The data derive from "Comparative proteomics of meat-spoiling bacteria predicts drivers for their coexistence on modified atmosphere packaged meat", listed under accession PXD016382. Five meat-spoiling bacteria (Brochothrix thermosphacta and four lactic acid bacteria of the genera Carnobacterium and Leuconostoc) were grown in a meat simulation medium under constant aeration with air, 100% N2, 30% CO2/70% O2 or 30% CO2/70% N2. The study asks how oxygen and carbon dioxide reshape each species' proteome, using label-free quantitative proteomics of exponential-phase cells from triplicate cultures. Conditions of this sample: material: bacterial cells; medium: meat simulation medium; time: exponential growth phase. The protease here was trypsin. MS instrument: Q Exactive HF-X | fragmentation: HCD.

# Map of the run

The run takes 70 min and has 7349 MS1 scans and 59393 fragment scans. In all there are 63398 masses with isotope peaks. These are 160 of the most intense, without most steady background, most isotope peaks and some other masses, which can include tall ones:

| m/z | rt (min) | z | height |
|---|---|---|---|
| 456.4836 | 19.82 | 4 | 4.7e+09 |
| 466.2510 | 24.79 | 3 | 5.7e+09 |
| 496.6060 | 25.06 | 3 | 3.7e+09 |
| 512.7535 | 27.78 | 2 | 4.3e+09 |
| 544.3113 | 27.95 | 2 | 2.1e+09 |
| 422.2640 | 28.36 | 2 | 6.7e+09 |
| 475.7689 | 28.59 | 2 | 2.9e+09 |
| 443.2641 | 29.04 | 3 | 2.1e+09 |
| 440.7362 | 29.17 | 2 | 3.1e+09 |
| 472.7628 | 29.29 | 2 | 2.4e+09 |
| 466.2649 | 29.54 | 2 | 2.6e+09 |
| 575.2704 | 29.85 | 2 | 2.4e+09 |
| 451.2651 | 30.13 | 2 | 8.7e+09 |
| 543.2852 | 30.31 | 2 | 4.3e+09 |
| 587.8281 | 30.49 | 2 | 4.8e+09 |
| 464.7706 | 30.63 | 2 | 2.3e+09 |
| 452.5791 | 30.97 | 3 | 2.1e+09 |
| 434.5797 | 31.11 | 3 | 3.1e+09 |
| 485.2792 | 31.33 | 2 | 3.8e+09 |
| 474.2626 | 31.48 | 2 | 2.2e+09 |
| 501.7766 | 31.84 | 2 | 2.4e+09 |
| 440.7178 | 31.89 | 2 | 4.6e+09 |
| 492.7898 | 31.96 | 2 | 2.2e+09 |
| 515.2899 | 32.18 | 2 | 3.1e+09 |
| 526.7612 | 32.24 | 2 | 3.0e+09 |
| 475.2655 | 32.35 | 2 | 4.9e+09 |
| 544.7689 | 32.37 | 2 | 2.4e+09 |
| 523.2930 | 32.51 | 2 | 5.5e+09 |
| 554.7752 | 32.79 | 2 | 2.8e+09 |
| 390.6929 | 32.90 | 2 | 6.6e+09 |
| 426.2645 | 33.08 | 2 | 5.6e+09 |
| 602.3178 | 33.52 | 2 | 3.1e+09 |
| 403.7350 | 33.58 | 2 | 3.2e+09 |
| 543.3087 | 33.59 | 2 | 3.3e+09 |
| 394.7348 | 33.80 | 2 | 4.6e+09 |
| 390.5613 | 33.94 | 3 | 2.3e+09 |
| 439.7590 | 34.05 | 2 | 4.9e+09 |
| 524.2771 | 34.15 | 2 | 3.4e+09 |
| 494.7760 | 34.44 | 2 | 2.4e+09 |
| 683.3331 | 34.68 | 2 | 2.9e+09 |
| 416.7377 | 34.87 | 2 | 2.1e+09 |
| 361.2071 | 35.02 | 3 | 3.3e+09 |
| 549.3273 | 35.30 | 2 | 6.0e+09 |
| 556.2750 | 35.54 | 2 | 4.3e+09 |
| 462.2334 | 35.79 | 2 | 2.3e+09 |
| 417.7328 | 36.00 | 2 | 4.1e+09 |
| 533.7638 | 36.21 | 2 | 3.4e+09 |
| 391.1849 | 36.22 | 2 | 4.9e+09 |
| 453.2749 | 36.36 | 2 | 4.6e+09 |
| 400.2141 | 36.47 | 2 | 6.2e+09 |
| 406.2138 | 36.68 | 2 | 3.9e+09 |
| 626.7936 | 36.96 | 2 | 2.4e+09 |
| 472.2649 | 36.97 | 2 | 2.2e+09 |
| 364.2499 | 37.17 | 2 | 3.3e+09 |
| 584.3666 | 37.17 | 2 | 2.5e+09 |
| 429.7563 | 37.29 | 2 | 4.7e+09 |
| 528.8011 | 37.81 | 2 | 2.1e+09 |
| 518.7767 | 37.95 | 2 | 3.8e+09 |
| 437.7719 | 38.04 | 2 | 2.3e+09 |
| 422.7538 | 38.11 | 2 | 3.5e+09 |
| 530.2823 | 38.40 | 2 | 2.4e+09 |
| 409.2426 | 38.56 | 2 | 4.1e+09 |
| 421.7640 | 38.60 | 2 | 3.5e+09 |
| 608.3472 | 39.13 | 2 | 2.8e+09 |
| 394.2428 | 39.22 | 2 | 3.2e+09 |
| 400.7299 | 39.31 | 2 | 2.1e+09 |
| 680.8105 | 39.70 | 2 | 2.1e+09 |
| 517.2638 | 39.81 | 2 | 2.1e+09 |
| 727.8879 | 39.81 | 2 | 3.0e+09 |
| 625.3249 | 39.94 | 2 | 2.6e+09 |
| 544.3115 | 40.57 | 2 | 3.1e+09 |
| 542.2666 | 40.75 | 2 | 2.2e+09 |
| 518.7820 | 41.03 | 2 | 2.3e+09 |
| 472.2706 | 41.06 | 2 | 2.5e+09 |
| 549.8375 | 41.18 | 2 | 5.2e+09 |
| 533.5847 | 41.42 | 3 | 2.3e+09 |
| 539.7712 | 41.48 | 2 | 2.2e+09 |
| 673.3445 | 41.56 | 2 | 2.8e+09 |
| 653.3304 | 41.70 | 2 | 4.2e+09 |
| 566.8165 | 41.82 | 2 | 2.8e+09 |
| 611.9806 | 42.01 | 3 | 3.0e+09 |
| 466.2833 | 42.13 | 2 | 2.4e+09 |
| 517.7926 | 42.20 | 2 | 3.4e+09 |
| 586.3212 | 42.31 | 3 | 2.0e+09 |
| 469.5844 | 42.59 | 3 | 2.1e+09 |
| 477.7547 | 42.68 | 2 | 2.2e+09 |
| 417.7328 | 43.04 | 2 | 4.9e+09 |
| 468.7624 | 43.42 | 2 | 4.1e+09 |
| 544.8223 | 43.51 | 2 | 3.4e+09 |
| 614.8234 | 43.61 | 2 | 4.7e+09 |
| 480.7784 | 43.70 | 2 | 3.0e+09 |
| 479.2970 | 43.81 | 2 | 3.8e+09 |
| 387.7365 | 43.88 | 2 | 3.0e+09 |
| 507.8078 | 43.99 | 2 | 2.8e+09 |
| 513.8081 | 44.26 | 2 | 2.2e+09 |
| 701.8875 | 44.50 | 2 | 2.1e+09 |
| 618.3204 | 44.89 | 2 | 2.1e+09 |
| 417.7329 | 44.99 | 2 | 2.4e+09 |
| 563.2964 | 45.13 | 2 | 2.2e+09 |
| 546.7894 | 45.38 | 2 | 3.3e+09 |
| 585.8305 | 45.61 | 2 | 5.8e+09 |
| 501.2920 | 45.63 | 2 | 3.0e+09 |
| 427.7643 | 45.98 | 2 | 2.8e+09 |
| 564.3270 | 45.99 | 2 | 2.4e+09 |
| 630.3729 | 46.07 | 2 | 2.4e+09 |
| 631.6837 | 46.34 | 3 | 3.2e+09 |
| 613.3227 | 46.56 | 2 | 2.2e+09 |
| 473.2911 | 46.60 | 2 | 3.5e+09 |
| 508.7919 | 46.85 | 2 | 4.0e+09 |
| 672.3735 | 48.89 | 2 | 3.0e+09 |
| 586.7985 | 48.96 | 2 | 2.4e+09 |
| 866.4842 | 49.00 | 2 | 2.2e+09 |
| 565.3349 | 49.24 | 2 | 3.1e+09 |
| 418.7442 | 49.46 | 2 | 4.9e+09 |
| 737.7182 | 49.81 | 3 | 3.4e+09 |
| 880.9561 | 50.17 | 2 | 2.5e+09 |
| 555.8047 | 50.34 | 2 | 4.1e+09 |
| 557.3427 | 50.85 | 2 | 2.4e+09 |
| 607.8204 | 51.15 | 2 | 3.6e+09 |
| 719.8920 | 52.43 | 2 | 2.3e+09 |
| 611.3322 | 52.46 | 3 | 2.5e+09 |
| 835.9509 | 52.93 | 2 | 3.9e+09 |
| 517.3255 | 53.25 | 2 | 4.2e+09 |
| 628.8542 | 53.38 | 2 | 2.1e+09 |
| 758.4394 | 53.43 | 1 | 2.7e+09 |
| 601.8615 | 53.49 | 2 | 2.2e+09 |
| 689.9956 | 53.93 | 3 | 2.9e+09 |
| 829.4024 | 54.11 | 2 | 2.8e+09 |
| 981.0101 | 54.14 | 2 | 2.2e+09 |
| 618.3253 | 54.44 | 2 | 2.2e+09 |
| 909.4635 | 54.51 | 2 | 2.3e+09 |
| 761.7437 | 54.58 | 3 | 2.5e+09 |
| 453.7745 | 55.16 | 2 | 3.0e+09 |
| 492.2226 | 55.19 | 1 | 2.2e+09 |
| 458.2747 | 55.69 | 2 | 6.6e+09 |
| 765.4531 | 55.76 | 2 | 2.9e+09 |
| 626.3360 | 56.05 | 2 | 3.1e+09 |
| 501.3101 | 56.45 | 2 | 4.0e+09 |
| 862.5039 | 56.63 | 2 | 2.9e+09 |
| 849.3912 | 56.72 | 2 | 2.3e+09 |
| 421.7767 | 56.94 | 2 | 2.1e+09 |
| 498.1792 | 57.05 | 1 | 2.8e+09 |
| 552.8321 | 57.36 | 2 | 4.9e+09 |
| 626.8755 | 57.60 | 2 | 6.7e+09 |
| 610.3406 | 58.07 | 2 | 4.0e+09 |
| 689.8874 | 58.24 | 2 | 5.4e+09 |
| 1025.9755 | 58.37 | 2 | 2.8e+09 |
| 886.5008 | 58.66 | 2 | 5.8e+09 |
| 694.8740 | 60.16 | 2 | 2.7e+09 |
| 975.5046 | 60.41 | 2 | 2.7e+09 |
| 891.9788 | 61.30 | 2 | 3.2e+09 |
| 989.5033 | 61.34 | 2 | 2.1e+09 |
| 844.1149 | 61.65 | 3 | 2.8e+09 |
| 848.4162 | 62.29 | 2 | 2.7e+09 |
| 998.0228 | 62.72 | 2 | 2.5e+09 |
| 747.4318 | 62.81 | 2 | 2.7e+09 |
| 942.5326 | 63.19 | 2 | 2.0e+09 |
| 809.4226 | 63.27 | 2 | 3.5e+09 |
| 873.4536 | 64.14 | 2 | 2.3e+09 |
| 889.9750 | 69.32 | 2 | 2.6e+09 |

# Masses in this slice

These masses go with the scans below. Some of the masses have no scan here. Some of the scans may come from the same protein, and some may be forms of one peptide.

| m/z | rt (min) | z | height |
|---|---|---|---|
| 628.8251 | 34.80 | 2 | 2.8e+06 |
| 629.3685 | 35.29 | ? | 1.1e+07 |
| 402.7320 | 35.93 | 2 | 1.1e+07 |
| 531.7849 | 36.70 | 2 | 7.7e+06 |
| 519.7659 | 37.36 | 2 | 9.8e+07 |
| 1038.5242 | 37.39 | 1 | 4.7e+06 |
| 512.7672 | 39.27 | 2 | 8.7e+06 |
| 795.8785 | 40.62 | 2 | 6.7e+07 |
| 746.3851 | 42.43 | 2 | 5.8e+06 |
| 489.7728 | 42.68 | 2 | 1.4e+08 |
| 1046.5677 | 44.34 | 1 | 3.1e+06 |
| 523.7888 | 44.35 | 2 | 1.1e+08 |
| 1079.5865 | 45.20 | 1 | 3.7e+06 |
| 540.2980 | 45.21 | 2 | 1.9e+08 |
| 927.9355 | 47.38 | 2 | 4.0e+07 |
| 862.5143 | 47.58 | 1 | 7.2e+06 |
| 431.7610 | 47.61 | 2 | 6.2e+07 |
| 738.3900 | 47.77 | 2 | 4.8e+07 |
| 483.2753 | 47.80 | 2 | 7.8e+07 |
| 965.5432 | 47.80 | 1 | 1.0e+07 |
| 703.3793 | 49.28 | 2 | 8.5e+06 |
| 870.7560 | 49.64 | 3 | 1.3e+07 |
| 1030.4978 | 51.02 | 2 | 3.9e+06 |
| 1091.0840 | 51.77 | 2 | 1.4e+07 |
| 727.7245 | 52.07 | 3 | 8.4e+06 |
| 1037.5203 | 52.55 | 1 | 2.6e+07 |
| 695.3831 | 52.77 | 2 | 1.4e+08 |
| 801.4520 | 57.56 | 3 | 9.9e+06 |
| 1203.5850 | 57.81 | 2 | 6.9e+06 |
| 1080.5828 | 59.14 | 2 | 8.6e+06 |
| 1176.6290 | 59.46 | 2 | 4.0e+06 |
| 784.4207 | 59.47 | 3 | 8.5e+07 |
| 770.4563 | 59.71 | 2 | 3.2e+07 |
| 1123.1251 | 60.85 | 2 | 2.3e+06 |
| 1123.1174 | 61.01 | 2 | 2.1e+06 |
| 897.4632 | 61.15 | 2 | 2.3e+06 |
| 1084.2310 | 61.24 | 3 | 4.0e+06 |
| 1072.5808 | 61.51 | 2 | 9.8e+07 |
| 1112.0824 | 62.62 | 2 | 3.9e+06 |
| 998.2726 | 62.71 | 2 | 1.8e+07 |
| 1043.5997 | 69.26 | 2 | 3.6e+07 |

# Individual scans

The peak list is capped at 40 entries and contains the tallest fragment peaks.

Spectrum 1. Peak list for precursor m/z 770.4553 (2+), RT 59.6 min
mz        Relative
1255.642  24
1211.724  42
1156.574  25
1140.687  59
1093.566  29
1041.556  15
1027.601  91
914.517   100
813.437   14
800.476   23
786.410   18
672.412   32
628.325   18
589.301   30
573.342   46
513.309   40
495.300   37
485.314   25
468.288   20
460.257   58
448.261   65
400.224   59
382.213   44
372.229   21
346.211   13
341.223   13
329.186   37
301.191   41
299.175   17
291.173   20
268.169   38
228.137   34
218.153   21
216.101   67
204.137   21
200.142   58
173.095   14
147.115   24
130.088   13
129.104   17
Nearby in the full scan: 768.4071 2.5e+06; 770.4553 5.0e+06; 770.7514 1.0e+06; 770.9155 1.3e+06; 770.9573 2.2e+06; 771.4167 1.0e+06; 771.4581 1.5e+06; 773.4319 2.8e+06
Assignment: TGGLALLNQVINQAK
P(correct): 99%
Labelled peaks: 914.517: y8, 1027.601: y9, 216.101: b3, 1140.687: y10, 400.224: b5, 460.257: y4, 200.142: y2-18, 573.342: y5, 382.213: b5-18, 1211.724: y11, 301.191: a4, 513.309: b6, 495.300: b6-18, 329.186: b4, 228.137: internal-LN, 672.412: y6, 485.314: a6, 147.115: y1, 800.476: y7, 218.153: y2, 372.229: a5, 129.104: y1-18, 299.175: internal-GGLA, 341.223: internal-LLN, 346.211: y3, 130.088: y1-17

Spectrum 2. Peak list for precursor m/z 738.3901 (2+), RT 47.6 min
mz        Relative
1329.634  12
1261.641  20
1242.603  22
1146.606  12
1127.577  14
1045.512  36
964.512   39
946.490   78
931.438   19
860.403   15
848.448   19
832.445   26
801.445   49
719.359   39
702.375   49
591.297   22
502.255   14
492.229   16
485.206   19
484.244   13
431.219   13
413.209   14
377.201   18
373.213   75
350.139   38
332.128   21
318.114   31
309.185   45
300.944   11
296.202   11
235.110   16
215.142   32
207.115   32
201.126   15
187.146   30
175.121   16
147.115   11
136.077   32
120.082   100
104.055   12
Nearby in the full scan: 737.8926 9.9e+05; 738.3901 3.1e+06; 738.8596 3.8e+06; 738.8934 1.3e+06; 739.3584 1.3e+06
Assignment: LTDTVNLQVDMAR
P(correct): 99%
Labelled peaks: 946.490: y8, 719.359: y6, 215.142: b2, 318.114: internal-DMA, 187.146: a2, 832.445: y7, 591.297: y5, 1261.641: y11, 377.201: y3, 492.229: y4, 175.121: y1, 413.209: b4-18, 431.219: b4, 104.055: immonium M, 1146.606: y10

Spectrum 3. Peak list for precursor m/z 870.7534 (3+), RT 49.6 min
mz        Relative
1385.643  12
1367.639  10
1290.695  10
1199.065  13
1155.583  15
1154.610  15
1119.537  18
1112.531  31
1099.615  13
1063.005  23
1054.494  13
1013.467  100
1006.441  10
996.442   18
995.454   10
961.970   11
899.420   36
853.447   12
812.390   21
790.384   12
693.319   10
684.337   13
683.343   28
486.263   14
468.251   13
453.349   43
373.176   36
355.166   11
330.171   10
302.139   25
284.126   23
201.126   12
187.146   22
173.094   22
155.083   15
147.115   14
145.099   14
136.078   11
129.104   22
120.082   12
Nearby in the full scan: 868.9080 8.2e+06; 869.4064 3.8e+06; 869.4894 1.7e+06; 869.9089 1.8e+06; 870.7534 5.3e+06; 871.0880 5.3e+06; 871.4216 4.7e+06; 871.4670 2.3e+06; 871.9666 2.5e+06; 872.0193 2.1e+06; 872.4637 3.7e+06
Assignment: ATEALSDGFKYDSLVNSESNTSFK
P(correct): 99%
Labelled peaks: 1013.467: y9, 373.176: b4, 899.420: y8, 1112.531: y10, 683.343: y6, 302.139: b3, 284.126: b3-18, 1063.005: y19^2+, 173.094: b2, 129.104: y1-18, 812.390: y7, 1119.537: y20^2+, 996.442: y9-17, 155.083: b2-18, 145.099: a2, 147.115: y1, 486.263: b5, 468.251: b5-18, 1054.494: y19-17^2+, 1385.643: b13, 201.126: internal-LS, 120.082: immonium F, 355.166: b4-18, 961.970: y17^2+, 136.078: immonium Y, 1367.639: b13-18, 995.454: y9-18, 693.319: b13^2+

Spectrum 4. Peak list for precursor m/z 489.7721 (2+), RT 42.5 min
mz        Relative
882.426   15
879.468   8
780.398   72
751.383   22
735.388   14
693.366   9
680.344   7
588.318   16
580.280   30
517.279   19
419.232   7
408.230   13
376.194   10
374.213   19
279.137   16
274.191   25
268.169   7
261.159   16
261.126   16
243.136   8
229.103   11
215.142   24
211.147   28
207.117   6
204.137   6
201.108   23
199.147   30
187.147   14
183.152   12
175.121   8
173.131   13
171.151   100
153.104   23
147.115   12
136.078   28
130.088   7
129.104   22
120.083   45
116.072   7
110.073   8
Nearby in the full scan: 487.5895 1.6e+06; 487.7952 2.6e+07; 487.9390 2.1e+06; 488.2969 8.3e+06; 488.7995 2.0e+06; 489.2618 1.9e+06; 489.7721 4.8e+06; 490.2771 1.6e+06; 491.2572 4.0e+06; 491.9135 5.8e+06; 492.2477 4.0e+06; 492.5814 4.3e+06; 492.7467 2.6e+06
Assignment: VVSIGDFNK
P(correct): 99%
Labelled peaks: 171.151: a2, 780.398: y7, 120.083: immonium F, 199.147: b2, 580.280: y5, 129.104: y1-18, 261.159: y2, 408.230: y3, 147.115: y1, 693.366: y6, 879.468: y8, 268.169: b3-18, 130.088: y1-17

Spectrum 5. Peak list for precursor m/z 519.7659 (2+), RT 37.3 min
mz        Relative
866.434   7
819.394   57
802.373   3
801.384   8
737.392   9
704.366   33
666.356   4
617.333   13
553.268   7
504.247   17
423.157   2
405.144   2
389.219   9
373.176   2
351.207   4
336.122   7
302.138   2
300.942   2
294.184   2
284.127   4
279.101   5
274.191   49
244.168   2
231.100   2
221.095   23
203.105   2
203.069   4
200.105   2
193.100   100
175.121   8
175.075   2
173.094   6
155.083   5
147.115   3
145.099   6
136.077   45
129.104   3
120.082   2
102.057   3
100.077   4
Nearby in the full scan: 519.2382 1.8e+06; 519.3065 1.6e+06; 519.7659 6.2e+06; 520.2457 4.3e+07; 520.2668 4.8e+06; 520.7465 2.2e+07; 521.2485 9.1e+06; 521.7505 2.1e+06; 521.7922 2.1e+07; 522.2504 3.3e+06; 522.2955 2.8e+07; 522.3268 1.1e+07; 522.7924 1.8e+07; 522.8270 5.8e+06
Against scan 3, this peptide measures about 1571.72 Da lighter. Recurring here: that scan's b2, b3, b4 and y1.
Assignment: ATEALSDGFK
P(correct): 90%
Labelled peaks: 737.392: y7, 553.268: y5, 866.434: y8, 145.099: a2, 173.094: b2, 155.083: b2-18, 351.207: y3, 666.356: y6, 284.127: b3-18, 147.115: y1, 102.057: immonium E, 129.104: y1-18, 294.184: y2, 120.082: immonium F, 302.138: b3, 373.176: b4
Further peaks fit a co-eluting peptide: GYDSLDDVR, 2+, precursor 520.24. Ions: 175.121: y1, 221.095: b2, 274.191: y2, 336.122: b3, 389.219: y3, 423.157: b4, 504.247: y4, 617.333: y5, 704.366: y6, 819.394: y7

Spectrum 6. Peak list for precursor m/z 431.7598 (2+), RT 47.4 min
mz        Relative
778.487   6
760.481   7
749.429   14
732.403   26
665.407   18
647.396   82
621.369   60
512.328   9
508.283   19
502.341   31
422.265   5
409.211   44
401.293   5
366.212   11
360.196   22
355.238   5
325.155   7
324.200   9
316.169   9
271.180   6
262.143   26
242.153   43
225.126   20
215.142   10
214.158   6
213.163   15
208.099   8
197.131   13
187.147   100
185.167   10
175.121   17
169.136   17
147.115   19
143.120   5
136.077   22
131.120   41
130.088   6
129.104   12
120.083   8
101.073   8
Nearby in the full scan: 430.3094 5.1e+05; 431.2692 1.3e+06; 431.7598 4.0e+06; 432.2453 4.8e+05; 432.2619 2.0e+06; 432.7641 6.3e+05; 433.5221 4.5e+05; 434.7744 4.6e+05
Assignment: LQLVFDK
P(correct): 99%
Labelled peaks: 621.369: y5, 409.211: y3, 242.153: b2, 262.143: y2, 732.403: y6-17, 225.126: b2-17, 508.283: y4, 147.115: y1, 749.429: y6, 129.104: y1-18, 366.212: y6-18^2+, 120.083: immonium F, 101.073: immonium Q, 130.088: y1-17, 214.158: a2, 355.238: b3

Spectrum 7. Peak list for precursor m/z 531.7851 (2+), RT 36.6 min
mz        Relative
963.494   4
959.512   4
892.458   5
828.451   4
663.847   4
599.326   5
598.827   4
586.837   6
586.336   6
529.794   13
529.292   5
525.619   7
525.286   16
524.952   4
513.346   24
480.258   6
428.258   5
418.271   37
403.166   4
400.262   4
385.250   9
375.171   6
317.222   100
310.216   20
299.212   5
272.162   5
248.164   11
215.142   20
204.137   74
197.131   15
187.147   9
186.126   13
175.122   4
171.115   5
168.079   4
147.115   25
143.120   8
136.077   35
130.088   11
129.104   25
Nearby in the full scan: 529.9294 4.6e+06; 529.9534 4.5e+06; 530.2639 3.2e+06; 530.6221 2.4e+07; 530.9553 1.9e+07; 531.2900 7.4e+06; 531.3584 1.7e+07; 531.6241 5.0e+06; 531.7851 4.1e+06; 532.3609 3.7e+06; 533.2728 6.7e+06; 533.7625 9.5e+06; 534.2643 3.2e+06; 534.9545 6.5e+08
Assignment: VADM(+15.99)QLELK
P(correct): 90%
Labelled peaks: 147.115: y1, 130.088: y1-17, 143.120: a2, 892.458: y7, 171.115: b2, 963.494: y8, 828.451: y7-64

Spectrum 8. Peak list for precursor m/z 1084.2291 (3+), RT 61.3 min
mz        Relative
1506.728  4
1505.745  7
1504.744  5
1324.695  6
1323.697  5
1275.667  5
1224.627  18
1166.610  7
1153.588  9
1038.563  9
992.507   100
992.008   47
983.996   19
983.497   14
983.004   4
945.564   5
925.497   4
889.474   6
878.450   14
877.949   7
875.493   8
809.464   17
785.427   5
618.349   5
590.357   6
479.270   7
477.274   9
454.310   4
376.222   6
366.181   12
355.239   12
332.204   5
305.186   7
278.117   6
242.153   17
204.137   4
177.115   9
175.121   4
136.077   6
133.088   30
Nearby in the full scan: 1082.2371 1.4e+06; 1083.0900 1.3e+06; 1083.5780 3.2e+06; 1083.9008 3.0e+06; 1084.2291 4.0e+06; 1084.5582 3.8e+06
Assignment: LQLVFDKTPFYAEMGGQVADYGEVLTATGK selected as M+2
P(correct): 90%
Labelled peaks: 1224.627: y12, 242.153: b2, 355.239: b3, 477.274: y5, 1153.588: y11, 1038.563: y10, 875.493: y9, 305.186: y3, 1324.695: y13 13C, 376.222: y4, 590.357: y6, 136.077: immonium Y, 1323.697: y13, 204.137: y2, 454.310: b4

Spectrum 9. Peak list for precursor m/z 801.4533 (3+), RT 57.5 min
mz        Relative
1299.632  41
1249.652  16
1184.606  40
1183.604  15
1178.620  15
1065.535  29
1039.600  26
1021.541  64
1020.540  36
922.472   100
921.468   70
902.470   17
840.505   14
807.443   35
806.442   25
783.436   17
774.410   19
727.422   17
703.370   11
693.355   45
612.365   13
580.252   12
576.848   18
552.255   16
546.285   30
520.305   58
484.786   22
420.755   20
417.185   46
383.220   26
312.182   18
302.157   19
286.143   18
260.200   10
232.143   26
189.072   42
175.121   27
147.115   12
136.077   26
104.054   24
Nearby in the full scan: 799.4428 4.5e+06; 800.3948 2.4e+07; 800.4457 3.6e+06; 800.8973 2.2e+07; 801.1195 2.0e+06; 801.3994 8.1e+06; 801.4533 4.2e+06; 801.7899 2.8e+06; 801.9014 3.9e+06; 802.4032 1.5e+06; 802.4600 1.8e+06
Assignment: RIEAVTGLQAIALYQAEENALK selected as M+1
P(correct): 99%
Labelled peaks: 520.305: b10^2+, 1065.535: y9, 1039.600: b10, 136.077: immonium Y, 484.786: b9^2+, 420.755: b8^2+, 774.410: y7, 576.848: b11^2+, 727.422: b7, 902.470: y8, 1249.652: y11, 1178.620: y10, 840.505: b8, 612.365: b12^2+, 147.115: y1, 703.370: y6, 260.200: y2

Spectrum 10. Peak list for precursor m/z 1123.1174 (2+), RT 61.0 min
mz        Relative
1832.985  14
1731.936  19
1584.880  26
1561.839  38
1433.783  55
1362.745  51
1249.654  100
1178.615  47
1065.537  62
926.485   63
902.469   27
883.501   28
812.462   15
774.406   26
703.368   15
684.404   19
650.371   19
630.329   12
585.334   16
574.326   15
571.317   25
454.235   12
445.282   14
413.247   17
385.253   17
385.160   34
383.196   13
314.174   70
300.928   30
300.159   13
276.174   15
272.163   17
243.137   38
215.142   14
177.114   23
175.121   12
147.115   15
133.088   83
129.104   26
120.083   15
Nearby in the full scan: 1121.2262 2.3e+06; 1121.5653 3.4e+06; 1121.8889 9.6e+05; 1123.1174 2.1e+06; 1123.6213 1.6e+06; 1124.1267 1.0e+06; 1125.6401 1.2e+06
Assignment: IEAVTGLQAIALYQAEENALK
P(correct): 99%
Labelled peaks: 1249.654: y11, 314.174: b3, 1065.537: y9, 1433.783: y13, 1362.745: y12, 1178.615: y10, 243.137: b2, 1561.839: y14, 883.501: b9, 902.469: y8, 129.104: y1-18, 774.406: y7, 571.317: b6, 684.404: b7, 1731.936: y16, 413.247: b4, 272.163: internal-AVT, 812.462: b8, 574.326: y5, 147.115: y1, 703.368: y6, 445.282: y4, 1832.985: y17, 215.142: a2, 300.159: internal-EAV

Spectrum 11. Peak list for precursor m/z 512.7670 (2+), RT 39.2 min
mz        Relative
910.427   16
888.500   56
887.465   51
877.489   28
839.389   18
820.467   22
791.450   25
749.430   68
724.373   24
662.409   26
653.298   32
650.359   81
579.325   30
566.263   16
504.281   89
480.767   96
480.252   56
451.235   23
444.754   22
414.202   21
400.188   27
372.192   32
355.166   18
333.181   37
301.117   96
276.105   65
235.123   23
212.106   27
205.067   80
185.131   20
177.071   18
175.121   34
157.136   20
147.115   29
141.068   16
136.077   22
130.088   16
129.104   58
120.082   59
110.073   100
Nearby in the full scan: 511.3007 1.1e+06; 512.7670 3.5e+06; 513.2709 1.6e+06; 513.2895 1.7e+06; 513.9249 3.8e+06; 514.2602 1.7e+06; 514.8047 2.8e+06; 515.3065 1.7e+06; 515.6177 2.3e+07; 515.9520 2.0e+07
Assignment: M(+15.99)GAVAVFGEK
P(correct): 99%
Labelled peaks: 480.767: precursor-64^2+, 650.359: y6, 205.067: b2, 749.430: y7, 276.105: b3, 120.082: immonium F, 129.104: y1-18, 480.252: y4, 333.181: y3, 579.325: y5, 147.115: y1, 877.489: y9, 212.106: b3-64, 820.467: y8, 177.071: a2, 141.068: b2-64, 130.088: y1-17

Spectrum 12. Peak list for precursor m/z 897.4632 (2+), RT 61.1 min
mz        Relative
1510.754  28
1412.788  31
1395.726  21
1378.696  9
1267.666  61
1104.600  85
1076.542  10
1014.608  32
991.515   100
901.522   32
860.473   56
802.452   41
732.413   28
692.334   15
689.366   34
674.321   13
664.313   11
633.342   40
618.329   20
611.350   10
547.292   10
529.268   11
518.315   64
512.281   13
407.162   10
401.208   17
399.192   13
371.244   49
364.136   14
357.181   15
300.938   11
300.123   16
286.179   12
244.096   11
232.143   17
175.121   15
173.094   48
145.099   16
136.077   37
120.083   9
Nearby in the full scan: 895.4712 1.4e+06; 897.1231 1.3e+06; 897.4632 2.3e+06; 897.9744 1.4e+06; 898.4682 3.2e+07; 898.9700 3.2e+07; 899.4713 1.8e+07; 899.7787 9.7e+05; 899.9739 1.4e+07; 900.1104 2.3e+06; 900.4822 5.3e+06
Assignment: MSYPSDVLVLAATVDGR
P(correct): 90%
Labelled peaks: 802.452: y8, 136.077: immonium Y, 689.366: y7, 901.522: y9, 1014.608: y10, 1412.788: y14, 618.329: y6, 232.143: y2, 300.123: internal-PSD, 175.121: y1, 364.136: b3-18, 399.192: internal-PSDV, 512.281: internal-PSDVL, 547.292: y5, 611.350: internal-PSDVLV

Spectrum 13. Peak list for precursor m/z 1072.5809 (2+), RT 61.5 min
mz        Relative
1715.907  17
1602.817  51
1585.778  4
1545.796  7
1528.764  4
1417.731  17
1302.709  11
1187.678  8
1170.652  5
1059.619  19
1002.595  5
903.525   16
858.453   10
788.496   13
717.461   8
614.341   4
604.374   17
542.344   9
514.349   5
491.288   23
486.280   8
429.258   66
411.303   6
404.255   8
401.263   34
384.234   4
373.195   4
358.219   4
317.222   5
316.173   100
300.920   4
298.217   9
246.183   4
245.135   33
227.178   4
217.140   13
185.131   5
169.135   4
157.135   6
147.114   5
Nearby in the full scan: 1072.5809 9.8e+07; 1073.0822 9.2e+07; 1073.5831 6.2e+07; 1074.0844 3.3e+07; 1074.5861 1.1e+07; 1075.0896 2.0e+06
Assignment: IMAIIGQDDQGVDALLSSAVK
P(correct): 99%
Labelled peaks: 316.173: b3, 429.258: b4, 1602.817: y16, 401.263: a4, 245.135: b2, 491.288: y5, 1059.619: y11, 1715.907: y17, 604.374: y6, 1417.731: y14, 903.525: y9, 788.496: y8, 217.140: a2, 1302.709: y13, 858.453: y17^2+, 298.217: internal-AII, 542.344: b5, 717.461: y7, 404.255: y4, 1187.678: y12, 1545.796: y15, 157.135: internal-AI-28, 185.131: internal-AI, 514.349: a5, 1002.595: y10, 147.114: y1, 317.222: y3, 1170.652: y12-17, 227.178: internal-II, 1528.764: y15-17, 246.183: y2, 1585.778: y16-17

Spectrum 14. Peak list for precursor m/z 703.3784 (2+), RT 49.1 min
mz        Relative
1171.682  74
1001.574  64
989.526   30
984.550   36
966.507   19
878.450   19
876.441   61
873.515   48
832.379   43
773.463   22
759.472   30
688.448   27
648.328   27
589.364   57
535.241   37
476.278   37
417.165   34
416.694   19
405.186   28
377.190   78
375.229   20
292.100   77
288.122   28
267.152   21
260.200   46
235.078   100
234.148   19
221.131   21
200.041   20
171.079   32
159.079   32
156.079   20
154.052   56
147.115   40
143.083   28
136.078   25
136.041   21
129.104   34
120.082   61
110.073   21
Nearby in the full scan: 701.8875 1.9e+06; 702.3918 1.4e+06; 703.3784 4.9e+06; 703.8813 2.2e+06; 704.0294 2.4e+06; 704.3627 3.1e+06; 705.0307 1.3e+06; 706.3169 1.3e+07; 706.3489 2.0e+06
Assignment: SM(+15.99)GIQNAVLTDLK
P(correct): 99%
Labelled peaks: 235.078: b2, 377.190: a4, 292.100: b3, 1171.682: y11, 1001.574: y9, 589.364: y5, 873.515: y8, 260.200: y2, 147.115: y1, 476.278: y4, 984.550: y9-17, 129.104: y1-18, 171.079: b2-64, 759.472: y7, 405.186: b4, 375.229: y3

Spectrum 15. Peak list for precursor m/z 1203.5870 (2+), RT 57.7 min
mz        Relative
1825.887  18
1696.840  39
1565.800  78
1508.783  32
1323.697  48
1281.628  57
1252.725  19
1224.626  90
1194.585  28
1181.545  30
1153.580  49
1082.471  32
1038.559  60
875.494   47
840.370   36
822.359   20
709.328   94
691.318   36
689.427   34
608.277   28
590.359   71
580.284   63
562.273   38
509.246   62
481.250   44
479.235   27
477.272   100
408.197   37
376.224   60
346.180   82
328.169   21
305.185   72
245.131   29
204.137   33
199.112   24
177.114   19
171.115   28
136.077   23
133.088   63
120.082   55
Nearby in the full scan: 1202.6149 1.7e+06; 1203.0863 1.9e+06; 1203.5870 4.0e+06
Assignment: TPFYAEMGGQVADYGEVLTATGK selected as M+1
P(correct): 99%
Labelled peaks: 477.272: y5, 709.328: b6, 1224.626: y12, 346.180: b3, 1565.800: y16, 305.185: y3, 590.359: y6, 580.284: b5, 509.246: b4, 376.224: y4, 1038.559: y10, 120.082: immonium F, 1153.580: y11, 1323.697: y13, 875.494: y9, 481.250: a4, 1696.840: y17, 562.273: b5-18, 408.197: internal-PFY, 840.370: b7, 691.318: b6-18, 689.427: y7, 204.137: y2, 1082.471: b10, 1508.783: y15, 1181.545: b11, 245.131: internal-PF, 171.115: a2, 608.277: internal-PFYAE, 479.235: internal-PFYA, 199.112: b2, 136.077: immonium Y, 328.169: b3-18, 822.359: b7-18, 1825.887: y18

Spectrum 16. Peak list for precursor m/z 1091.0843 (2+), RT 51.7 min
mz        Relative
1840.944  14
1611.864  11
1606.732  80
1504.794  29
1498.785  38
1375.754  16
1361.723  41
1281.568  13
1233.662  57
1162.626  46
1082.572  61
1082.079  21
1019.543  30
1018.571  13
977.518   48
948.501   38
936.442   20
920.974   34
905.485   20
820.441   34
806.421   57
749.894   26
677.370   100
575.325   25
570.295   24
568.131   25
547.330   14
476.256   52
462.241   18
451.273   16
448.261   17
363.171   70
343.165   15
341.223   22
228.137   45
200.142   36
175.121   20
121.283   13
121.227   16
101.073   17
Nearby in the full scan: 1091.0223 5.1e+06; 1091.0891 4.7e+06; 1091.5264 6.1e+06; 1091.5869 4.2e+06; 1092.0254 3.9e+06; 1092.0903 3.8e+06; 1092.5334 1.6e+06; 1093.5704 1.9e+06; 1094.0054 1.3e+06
Assignment: NIIGGDIHQAGSLVEPEYLR
P(correct): 99%
Labelled peaks: 677.370: y5, 1082.572: precursor-17^2+, 806.421: y6, 1233.662: y11, 977.518: y18^2+, 1162.626: y10, 228.137: b2, 1361.723: y12, 1498.785: y13, 948.501: b9, 200.142: a2, 820.441: b8, 920.974: y17^2+, 1019.543: b10, 1504.794: b15, 749.894: y13^2+, 570.295: b6, 341.223: b3, 1082.079: precursor-18^2+, 905.485: y7, 175.121: y1, 101.073: immonium Q, 451.273: y3, 1375.754: b14, 343.165: internal-IGGD, 1840.944: y17, 1018.571: y8, 1611.864: y14
Further peaks fit a co-eluting peptide: YAQIVPEVSEEPDYDDALK, 2+, precursor 1091.03. Ions: 363.171: b3, 476.256: b4, 575.325: b5, 936.442: y8, 1281.568: y11, 1606.732: y14

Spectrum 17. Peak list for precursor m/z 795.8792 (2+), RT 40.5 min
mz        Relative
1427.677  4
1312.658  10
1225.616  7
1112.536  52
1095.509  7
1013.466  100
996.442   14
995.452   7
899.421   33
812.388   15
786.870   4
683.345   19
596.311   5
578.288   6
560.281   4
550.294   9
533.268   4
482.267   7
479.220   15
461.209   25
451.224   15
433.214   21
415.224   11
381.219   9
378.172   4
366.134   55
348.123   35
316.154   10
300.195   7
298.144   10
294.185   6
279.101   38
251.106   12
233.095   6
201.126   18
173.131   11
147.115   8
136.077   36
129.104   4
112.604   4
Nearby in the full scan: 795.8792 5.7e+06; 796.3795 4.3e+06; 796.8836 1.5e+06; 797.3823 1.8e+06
Compared with scan 3, this peptide measures about 1019.49 Da lighter. Shared peaks include scan 3's y1, y6, y7, y8, y9 and y10.
Assignment: YDSLVNSESNTSFK
P(correct): 99%
Labelled peaks: 1013.466: y9, 366.134: b3, 1112.536: y10, 279.101: b2, 136.077: immonium Y, 348.123: b3-18, 899.421: y8, 461.209: b4-18, 683.345: y6, 201.126: internal-SL, 451.224: a4, 479.220: b4, 812.388: y7, 996.442: y9-17, 251.106: a2, 173.131: internal-SL-28, 415.224: internal-DSLV, 298.144: internal-DSL-18, 316.154: internal-DSL, 1312.658: y12, 381.219: y3, 550.294: a5, 147.115: y1, 1225.616: y11, 1095.509: y10-17, 300.195: internal-SLV, 995.452: y9-18, 482.267: y4, 294.185: y2, 578.288: b5, 596.311: y5, 129.104: y1-18, 560.281: b5-18, 786.870: precursor-18^2+, 1427.677: y13

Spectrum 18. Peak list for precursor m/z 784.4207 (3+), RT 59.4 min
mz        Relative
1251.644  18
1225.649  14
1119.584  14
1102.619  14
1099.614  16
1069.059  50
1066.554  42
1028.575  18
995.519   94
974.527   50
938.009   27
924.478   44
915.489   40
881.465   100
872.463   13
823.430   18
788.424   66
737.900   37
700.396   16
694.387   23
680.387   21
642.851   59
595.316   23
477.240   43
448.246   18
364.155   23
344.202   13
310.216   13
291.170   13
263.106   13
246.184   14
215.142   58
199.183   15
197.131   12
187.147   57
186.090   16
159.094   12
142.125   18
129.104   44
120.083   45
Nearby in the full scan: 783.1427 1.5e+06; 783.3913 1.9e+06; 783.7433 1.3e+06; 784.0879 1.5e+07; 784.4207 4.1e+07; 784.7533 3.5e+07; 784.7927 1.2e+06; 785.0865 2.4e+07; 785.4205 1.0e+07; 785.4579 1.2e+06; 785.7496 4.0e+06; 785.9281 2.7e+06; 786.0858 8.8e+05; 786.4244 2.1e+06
Assignment: KLESLESQLANAAATEVFSDVK selected as M+1
P(correct): 99%
Labelled peaks: 995.519: y9, 642.851: b12^2+, 120.083: immonium F, 129.104: y1-18, 924.478: y8, 477.240: internal-TEVF, 1066.554: y10, 915.489: b8, 694.387: y6, 595.316: y5, 823.430: y7, 1251.644: y12, 448.246: y4, 1028.575: b9, 1099.614: b10, 186.090: internal-AN, 700.396: b6, 1119.584: y11-18, 246.184: y2

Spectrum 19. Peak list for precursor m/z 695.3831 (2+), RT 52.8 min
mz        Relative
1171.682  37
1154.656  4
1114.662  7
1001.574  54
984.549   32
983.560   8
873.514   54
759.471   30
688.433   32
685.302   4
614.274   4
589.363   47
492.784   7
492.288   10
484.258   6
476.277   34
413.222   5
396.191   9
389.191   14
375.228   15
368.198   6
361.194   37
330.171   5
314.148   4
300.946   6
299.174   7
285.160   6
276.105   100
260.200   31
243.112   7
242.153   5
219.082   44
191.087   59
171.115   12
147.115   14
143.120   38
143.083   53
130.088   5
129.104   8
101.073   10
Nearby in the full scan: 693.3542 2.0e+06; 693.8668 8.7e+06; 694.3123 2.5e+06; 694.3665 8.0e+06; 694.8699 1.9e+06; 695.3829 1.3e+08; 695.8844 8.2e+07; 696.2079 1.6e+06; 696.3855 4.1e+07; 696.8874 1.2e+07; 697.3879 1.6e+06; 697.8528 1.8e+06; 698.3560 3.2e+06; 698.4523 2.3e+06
Against scan 14, the neutral mass is about 15.99 Da lighter. The peaks in common include that scan's y2, y3, y4, y5, y7, y8, y9 and y11. Shifted by that mass: scan 14's b2 to 219.082, b3 to 276.105, b4 to 389.191.
Assignment: SMGIQNAVLTDLK
P(correct): 99%
Labelled peaks: 276.105: b3, 191.087: a2, 873.514: y8, 1001.574: y9, 589.363: y5, 219.082: b2, 143.120: internal-GI-28, 361.194: a4, 1171.682: y11, 476.277: y4, 688.433: y6, 984.549: y9-17, 260.200: y2, 759.471: y7, 375.228: y3, 147.115: y1, 389.191: b4, 171.115: internal-GI, 492.288: y9-18^2+, 101.073: immonium Q, 129.104: y1-18, 983.560: y9-18, 243.112: internal-QN, 1114.662: y10, 299.174: internal-GIQ, 285.160: internal-NAV, 242.153: internal-IQ, 330.171: internal-LTD, 413.222: internal-GIQN, 130.088: y1-17, 685.302: b7-17, 314.148: internal-QNA, 614.274: b6-17, 1154.656: y11-17

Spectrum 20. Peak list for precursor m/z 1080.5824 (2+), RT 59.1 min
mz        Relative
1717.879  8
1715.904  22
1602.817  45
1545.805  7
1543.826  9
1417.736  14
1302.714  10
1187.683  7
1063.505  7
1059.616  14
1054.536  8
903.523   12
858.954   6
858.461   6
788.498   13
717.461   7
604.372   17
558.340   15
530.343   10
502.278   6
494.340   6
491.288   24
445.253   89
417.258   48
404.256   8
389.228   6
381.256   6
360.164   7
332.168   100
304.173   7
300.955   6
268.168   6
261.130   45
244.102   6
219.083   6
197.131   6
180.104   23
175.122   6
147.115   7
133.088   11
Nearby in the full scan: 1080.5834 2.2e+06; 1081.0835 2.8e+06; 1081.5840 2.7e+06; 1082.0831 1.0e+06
Relative to scan 13, the neutral mass is about 16.00 Da heavier. The peaks in common include that scan's y11, y12, y13, y14, y15, y16, y17 and y17^2+. Moved by the same mass: scan 13's b2 to 261.130, b3 to 332.168, b4 to 445.253, b5 to 558.340.
Assignment: IM(+15.99)AIIGQDDQGVDALLSSAVK
P(correct): 99%
Labelled peaks: 332.168: b3, 445.253: b4, 417.258: a4, 1602.817: y16, 261.130: b2, 491.288: y5, 1715.904: y17, 604.372: y6, 558.340: b5, 1417.736: y14, 1059.616: y11, 788.498: y8, 903.523: y9, 530.343: a5, 1302.714: y13, 404.256: y4, 304.173: a3, 1187.683: y12, 717.461: y7, 147.115: y1, 1545.805: y15, 381.256: b4-64, 197.131: b2-64, 268.168: b3-64, 858.461: y17^2+, 219.083: internal-M(+15.99)A, 494.340: b5-64

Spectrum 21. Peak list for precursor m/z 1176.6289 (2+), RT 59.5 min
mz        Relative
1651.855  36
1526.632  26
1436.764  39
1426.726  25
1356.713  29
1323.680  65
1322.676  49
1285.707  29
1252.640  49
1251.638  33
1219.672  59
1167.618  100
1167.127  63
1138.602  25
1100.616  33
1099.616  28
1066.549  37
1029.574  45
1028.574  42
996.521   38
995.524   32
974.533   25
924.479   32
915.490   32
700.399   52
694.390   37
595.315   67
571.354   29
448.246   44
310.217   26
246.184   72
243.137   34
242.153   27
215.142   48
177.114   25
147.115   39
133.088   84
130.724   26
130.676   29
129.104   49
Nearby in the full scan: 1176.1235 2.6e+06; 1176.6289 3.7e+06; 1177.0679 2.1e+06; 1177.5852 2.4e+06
Assignment: KLESLESQLANAAATEVFSDVK selected as M+2
P(correct): 85%
Next best: KLESLESQLAN(+0.98)AAATEVFSDVK selected as M+1, probability 10%
The extra dalton could be deamidation or an isotope peak.
Labelled peaks under the best match: 246.184: y2, 595.315: y5, 1323.680: y13 13C, 1167.127: precursor-17^2+, 700.399: b6, 129.104: y1-18, 1252.640: y12 13C, 1322.676: y13, 1029.574: b9 13C, 448.246: y4, 1028.574: b9, 147.115: y1, 996.521: y9 13C, 1066.549: y10, 694.390: y6, 1251.638: y12, 1100.616: b10 13C, 924.479: y8, 995.524: y9, 915.490: b8, 571.354: b5, 1099.616: b10

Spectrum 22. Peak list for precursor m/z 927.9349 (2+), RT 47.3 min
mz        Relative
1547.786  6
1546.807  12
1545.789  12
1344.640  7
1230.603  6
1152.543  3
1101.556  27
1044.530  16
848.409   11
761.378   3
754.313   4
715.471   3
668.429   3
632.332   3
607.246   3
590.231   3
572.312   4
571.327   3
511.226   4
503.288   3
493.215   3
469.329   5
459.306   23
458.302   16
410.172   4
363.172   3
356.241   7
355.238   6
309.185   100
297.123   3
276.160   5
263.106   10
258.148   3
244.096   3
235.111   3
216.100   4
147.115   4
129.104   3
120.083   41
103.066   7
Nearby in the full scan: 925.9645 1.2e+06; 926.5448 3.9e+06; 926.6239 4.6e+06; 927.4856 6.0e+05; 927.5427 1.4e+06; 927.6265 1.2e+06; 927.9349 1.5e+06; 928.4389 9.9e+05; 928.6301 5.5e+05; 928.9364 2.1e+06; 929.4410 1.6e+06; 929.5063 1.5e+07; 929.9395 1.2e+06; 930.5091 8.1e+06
Assignment: FDFTNEGPVSEENIEK
P(correct): 99%
Labelled peaks: 120.083: immonium F, 1101.556: y10, 1044.530: y9, 848.409: y7, 263.106: b2, 1344.640: y12, 1230.603: y11, 276.160: y2, 410.172: b3, 216.100: internal-TN, 754.313: b6, 147.115: y1, 511.226: b4, 632.332: y5, 129.104: y1-18, 258.148: y2-18, 244.096: internal-NE, 503.288: y4, 493.215: b4-18, 761.378: y6, 363.172: internal-FTN, 235.111: a2

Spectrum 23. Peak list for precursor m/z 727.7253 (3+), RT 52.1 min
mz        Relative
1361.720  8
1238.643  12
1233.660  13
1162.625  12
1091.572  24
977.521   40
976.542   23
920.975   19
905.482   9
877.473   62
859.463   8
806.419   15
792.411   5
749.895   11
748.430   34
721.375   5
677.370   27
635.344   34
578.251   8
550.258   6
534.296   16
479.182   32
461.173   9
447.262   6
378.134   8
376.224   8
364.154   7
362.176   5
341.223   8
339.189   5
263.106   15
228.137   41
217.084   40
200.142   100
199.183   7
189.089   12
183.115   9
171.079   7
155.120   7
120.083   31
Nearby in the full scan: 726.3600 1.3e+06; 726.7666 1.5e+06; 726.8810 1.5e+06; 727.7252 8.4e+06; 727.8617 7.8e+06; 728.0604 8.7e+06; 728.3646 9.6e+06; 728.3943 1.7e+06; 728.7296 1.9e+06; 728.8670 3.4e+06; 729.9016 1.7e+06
The same neutral mass as scan 16, at another charge and at about the same time. The peaks in common include that scan's y6, y7, y10, y11, y12, y13^2+, y17^2+ and y18^2+.
Assignment: NIIGGDIHQAGSLVEPEYLR
P(correct): 90%
Labelled peaks: 200.142: a2, 228.137: b2, 977.521: y18^2+, 677.370: y5, 920.975: y17^2+, 806.419: y6, 1233.660: y11, 1162.625: y10, 749.895: y13^2+, 905.482: y7, 1361.720: y12, 341.223: b3, 339.189: y5^2+
Further peaks fit a co-eluting peptide: TDFDVELTSAGTAK, 2+, precursor 727.86. Ions: 217.084: b2, 364.154: b3, 376.224: y4, 447.262: y5, 479.182: b4, 534.296: y6, 578.251: b5, 635.344: y7, 748.430: y8, 877.473: y9, 976.542: y10, 1091.572: y11, 1238.643: y12

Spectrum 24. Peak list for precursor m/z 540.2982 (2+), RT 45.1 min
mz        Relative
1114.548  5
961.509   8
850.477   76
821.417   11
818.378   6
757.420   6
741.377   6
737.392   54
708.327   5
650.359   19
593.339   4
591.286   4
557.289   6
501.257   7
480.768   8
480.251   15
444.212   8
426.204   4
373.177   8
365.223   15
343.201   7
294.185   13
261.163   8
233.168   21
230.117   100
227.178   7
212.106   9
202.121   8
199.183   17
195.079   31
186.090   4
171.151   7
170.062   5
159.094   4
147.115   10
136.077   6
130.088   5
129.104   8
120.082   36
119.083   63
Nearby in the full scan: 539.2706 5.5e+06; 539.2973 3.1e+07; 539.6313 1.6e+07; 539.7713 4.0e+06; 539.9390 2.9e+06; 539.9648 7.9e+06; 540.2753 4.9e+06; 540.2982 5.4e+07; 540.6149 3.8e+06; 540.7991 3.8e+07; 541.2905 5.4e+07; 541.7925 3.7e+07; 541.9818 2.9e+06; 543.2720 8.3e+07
Assignment: TQLSGIDAFK
P(correct): 99%
Labelled peaks: 230.117: b2, 850.477: y8, 737.392: y7, 120.082: immonium F, 650.359: y6, 365.223: y3, 480.251: y4, 294.185: y2, 147.115: y1, 212.106: b2-18, 961.509: y9-17, 480.768: y9-18^2+, 129.104: y1-18, 373.177: internal-SGID, 202.121: a2, 343.201: b3, 130.088: y1-17, 593.339: y5

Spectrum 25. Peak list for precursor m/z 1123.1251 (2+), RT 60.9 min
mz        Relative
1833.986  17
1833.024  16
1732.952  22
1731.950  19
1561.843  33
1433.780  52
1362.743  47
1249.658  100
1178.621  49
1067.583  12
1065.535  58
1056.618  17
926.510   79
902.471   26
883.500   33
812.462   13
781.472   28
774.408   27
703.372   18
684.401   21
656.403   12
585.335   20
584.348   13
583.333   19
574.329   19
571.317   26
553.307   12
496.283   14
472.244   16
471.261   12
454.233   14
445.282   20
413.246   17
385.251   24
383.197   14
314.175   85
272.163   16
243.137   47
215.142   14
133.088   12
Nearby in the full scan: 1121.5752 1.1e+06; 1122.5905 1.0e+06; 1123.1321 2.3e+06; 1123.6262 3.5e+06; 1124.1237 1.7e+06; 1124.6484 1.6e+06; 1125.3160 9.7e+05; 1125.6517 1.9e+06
The same precursor as scan 10 and at about the same time. Shared peaks include that scan's y8, y9, y10, y11, y12, y13, y14 and y16.
Assignment: IEAVTGLQAIALYQAEENALK
P(correct): 99%
Labelled peaks: 1249.658: y11, 314.175: b3, 1065.535: y9, 1433.780: y13, 1178.621: y10, 243.137: b2, 1362.743: y12, 1561.843: y14, 883.500: b9, 774.408: y7, 902.471: y8, 571.317: b6, 385.251: a4, 1732.952: y16 13C, 684.401: b7, 445.282: y4, 574.329: y5, 1731.950: y16, 703.372: y6, 413.246: b4, 272.163: internal-AVT, 215.142: a2, 496.283: b5-18, 812.462: b8, 553.307: b6-18, 656.403: a7

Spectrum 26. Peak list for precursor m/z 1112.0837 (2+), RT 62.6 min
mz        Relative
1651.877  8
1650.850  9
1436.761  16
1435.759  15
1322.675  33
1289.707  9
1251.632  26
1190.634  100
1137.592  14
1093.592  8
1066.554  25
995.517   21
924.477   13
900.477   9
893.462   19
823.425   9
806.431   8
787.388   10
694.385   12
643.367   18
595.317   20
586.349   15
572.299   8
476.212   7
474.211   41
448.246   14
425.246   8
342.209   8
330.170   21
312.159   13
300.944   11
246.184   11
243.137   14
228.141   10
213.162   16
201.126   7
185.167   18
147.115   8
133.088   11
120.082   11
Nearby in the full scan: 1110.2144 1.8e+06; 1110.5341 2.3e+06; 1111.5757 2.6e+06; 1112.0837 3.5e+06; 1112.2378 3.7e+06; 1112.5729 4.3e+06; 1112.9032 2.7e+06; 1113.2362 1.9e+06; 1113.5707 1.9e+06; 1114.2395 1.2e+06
Assignment: LESLESQLANAAATEVFSDVK selected as M+1
P(correct): 99%
Labelled peaks: 1322.675: y13, 1251.632: y12, 1066.554: y10, 330.170: b3, 995.517: y9, 595.317: y5, 1436.761: y14 13C, 1435.759: y14, 1137.592: y11, 448.246: y4, 243.137: b2, 312.159: b3-18, 924.477: y8, 694.385: y6, 120.082: immonium F, 246.184: y2, 787.388: b7, 1650.850: y16, 823.425: y7, 900.477: b8, 572.299: b5, 425.246: b4-18, 147.115: y1, 201.126: internal-SL

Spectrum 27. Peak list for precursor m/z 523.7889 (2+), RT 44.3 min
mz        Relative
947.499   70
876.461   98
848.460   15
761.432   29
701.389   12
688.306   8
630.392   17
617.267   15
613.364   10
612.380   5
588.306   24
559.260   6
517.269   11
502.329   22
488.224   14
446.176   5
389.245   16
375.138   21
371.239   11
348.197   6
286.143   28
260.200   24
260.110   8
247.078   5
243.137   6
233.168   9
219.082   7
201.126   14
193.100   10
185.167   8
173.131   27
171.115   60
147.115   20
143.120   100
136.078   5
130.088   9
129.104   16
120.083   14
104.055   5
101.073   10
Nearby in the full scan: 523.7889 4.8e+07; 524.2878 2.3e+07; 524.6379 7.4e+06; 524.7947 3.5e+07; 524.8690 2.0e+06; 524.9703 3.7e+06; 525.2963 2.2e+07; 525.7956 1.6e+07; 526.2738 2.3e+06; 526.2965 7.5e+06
Relative to scan 7, the neutral mass is about 15.99 Da lighter. Recurring here: that scan's b2 and y1. Shifted by that mass: scan 7's y7 to 876.461, y8 to 947.499.
Assignment: VADMQLELK
P(correct): 99%
Labelled peaks: 143.120: a2, 876.461: y7, 947.499: y8, 171.115: b2, 761.432: y6, 286.143: b3, 260.200: y2, 502.329: y4, 375.138: internal-DMQ, 147.115: y1, 630.392: y5, 389.245: y3, 129.104: y1-18, 488.224: internal-DMQL, 613.364: y5-17, 101.073: immonium Q, 130.088: y1-17, 260.110: internal-MQ, 219.082: internal-DM-28, 243.137: internal-LE, 247.078: internal-DM, 446.176: internal-ADMQ, 104.055: immonium M, 612.380: y5-18

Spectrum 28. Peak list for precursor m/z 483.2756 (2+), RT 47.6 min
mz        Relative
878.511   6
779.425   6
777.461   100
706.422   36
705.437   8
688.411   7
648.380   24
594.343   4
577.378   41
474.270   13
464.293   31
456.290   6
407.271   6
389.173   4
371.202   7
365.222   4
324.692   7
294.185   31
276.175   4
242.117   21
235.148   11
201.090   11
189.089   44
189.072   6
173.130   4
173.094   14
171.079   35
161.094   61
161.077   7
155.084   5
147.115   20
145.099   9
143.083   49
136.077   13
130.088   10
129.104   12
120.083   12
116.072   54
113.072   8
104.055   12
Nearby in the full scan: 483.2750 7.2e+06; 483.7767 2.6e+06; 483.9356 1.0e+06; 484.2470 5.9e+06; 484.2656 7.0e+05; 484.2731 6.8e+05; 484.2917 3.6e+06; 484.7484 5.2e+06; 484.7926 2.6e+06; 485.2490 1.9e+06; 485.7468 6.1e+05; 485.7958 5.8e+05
Assignment: STAELGLFK
P(correct): 99%
Labelled peaks: 777.461: y7, 161.094: a2, 189.089: b2, 577.378: y5, 706.422: y6, 171.079: b2-18, 464.293: y4, 294.185: y2, 242.117: b3-18, 147.115: y1, 173.094: internal-TA, 474.270: precursor-18^2+, 129.104: y1-18, 120.083: immonium F, 201.090: internal-AE, 130.088: y1-17, 145.099: internal-TA-28, 688.411: y6-18, 407.271: y3, 878.511: y8, 155.084: internal-TA-18, 276.175: y2-18, 389.173: b4

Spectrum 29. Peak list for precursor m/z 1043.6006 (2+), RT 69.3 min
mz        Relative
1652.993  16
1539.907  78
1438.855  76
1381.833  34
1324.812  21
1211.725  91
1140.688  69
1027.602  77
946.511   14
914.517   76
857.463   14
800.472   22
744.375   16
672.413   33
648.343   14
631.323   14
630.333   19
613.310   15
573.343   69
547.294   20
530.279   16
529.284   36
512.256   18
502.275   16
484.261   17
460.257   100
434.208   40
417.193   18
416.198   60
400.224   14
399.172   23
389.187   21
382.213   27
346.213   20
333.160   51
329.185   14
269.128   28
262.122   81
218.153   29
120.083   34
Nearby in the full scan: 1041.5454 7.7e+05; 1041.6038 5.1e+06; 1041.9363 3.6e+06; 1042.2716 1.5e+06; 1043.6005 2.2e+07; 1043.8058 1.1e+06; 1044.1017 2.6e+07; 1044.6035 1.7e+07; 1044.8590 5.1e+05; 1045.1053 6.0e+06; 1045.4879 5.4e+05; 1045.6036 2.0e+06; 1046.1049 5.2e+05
Against scan 1, the neutral mass is about 546.29 Da heavier. The peaks in common include that scan's y4, y5, y6, y7, y8, y9, y10 and y11. Shifted by that mass: that scan's b5 to 946.511 (b10 here).
Assignment: FNATLTGGLALLNQVINQAK
P(correct): 99%
Labelled peaks: 460.257: y4, 1211.725: y11, 262.122: b2, 1539.907: y15, 1027.602: y9, 914.517: y8, 1438.855: y14, 573.343: y5, 1140.688: y10, 416.198: b4-18, 333.160: b3, 434.208: b4, 529.284: b5-18, 1381.833: y13, 120.083: immonium F, 672.413: y6, 218.153: y2, 800.472: y7, 1324.812: y12, 346.213: y3, 547.294: b5, 630.333: b6-18, 1652.993: y16, 744.375: b8-18, 857.463: b9-18, 329.185: y3-17, 946.511: b10, 400.224: internal-NATL, 631.323: b6-17, 648.343: b6

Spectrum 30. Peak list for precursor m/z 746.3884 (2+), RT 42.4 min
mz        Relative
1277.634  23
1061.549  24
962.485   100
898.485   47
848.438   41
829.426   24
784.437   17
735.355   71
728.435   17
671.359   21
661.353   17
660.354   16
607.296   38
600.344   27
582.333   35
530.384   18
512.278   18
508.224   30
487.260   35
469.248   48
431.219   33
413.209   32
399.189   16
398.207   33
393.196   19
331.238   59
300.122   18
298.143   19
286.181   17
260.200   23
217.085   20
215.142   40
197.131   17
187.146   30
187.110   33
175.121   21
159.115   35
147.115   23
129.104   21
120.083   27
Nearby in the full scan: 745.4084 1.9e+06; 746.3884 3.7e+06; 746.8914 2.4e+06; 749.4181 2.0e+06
Compared with scan 2, the neutral mass is about 16.00 Da heavier. The peaks in common include that scan's b2, b4 and y1. Shifted by that mass: scan 2's y3 to 393.196, y4 to 508.224, y5 to 607.296, y6 to 735.355, y7 to 848.438.
Assignment: LTDTVNLQVDM(+15.99)AR
P(correct): 99%
Labelled peaks: 962.485: y8, 735.355: y6, 898.485: y8-64, 848.438: y7, 215.142: b2, 607.296: y5, 431.219: b4, 413.209: b4-18, 508.224: y4, 187.146: a2, 1061.549: y9, 1277.634: y11, 671.359: y6-64, 175.121: y1, 217.085: internal-TD, 393.196: y3, 512.278: b5-18, 197.131: b2-18, 784.437: y7-64

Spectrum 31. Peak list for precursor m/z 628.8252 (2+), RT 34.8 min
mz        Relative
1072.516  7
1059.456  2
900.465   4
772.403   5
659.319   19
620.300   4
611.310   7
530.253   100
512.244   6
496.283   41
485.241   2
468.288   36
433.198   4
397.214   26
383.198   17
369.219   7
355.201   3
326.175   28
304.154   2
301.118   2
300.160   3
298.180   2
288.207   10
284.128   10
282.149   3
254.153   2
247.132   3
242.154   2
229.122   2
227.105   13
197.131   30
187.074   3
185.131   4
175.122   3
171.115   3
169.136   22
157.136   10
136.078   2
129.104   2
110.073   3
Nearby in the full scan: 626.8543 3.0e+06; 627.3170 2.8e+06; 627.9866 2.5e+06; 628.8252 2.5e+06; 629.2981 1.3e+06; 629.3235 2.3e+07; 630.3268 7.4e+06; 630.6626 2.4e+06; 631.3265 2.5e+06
Assignment: AIGDGALPSNEGR
P(correct): 85%
Labelled peaks: 659.319: y6, 157.136: a2, 1072.516: y11, 772.403: y7, 185.131: b2, 900.465: y9, 175.122: y1, 485.241: b6, 242.154: b3

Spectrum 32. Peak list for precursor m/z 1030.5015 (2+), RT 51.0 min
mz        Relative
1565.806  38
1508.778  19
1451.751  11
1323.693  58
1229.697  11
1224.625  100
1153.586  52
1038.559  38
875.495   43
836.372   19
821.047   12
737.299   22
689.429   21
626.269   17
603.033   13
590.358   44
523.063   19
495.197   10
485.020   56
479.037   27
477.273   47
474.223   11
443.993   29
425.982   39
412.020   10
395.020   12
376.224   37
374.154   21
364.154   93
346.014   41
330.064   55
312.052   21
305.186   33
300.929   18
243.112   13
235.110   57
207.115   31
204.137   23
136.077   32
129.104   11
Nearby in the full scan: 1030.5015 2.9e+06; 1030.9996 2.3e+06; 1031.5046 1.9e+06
Assignment: YAEMGGQVADYGEVLTATGK
P(correct): 99%
Labelled peaks: 1224.625: y12, 364.154: b3, 1323.693: y13, 235.110: b2, 1153.586: y11, 477.273: y5, 590.358: y6, 875.495: y9, 1038.559: y10, 1565.806: y16, 376.224: y4, 305.186: y3, 136.077: immonium Y, 207.115: a2, 204.137: y2, 737.299: b7, 374.154: internal-MGGQ, 689.429: y7, 836.372: b8, 1508.778: y15, 243.112: internal-GGQ, 129.104: y1-18, 1451.751: y14, 495.197: b4

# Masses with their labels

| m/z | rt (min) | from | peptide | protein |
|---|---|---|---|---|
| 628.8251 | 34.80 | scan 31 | AIGDGALPSNEGR | alaS |
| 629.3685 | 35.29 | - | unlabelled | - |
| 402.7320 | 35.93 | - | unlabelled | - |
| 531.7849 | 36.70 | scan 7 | VADM(+15.99)QLELK | alaS |
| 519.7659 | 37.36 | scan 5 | ATEALSDGFK | alaS |
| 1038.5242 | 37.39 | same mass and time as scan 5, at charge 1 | ATEALSDGFK | alaS |
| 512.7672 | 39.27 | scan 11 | M(+15.99)GAVAVFGEK | alaS |
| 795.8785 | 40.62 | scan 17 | YDSLVNSESNTSFK | alaS |
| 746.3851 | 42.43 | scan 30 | LTDTVNLQVDM(+15.99)AR | alaS |
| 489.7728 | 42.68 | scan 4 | VVSIGDFNK | alaS |
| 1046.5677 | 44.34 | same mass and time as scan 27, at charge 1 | VADMQLELK | alaS |
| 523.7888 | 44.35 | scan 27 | VADMQLELK | alaS |
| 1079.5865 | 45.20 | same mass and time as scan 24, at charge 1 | TQLSGIDAFK | alaS |
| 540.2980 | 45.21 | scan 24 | TQLSGIDAFK | alaS |
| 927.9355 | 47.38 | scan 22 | FDFTNEGPVSEENIEK | alaS |
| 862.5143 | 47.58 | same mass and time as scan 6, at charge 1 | LQLVFDK | alaS |
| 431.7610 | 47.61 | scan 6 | LQLVFDK | alaS |
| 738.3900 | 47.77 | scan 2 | LTDTVNLQVDMAR | alaS |
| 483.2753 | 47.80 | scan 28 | STAELGLFK | alaS |
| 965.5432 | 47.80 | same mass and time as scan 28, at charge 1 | STAELGLFK | alaS |
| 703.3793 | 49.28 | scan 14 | SM(+15.99)GIQNAVLTDLK | alaS |
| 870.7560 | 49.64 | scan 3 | ATEALSDGFKYDSLVNSESNTSFK | alaS |
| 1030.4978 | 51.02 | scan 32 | YAEMGGQVADYGEVLTATGK | alaS |
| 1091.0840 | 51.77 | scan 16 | NIIGGDIHQAGSLVEPEYLR | alaS |
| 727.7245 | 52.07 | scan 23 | NIIGGDIHQAGSLVEPEYLR | alaS |
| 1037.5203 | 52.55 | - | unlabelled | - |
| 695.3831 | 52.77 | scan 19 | SMGIQNAVLTDLK | alaS |
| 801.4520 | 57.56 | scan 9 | RIEAVTGLQAIALYQAEENALK selected as M+1 | alaS |
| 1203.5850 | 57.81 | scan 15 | TPFYAEMGGQVADYGEVLTATGK selected as M+1 | alaS |
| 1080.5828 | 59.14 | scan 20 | IM(+15.99)AIIGQDDQGVDALLSSAVK | alaS |
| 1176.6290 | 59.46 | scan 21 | KLESLESQLANAAATEVFSDVK selected as M+2 | alaS |
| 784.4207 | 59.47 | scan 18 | KLESLESQLANAAATEVFSDVK selected as M+1 | alaS |
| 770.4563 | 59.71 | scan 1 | TGGLALLNQVINQAK | alaS |
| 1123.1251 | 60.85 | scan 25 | IEAVTGLQAIALYQAEENALK | alaS |
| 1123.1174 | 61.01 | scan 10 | IEAVTGLQAIALYQAEENALK | alaS |
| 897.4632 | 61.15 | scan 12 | MSYPSDVLVLAATVDGR | alaS |
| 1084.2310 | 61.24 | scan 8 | LQLVFDKTPFYAEMGGQVADYGEVLTATGK selected as M+2 | alaS |
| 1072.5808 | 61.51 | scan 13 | IMAIIGQDDQGVDALLSSAVK | alaS |
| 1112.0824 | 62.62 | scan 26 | LESLESQLANAAATEVFSDVK selected as M+1 | alaS |
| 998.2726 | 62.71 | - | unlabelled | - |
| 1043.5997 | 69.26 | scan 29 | FNATLTGGLALLNQVINQAK | alaS |

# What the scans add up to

- Scans 1, 2, 3, 4, 5, 6, 7, 8, 9, 10, 11, 12, 13, 14, 15, 16, 17, 18, 19, 20, 21, 22, 23, 24, 25, 26, 27, 28, 29, 30, 31 and 32: 25 peptides of Alanine--tRNA ligase (alaS, A0ABP2B520). These scans cover residues 261-284, 296-308, 369-388, 393-402, 450-462, 480-500, 504-533, 561-573, 593-628, 656-665, 672-680, 690-698, 711-732, 750-758, 763-784 and 813-829 of its 893 residues.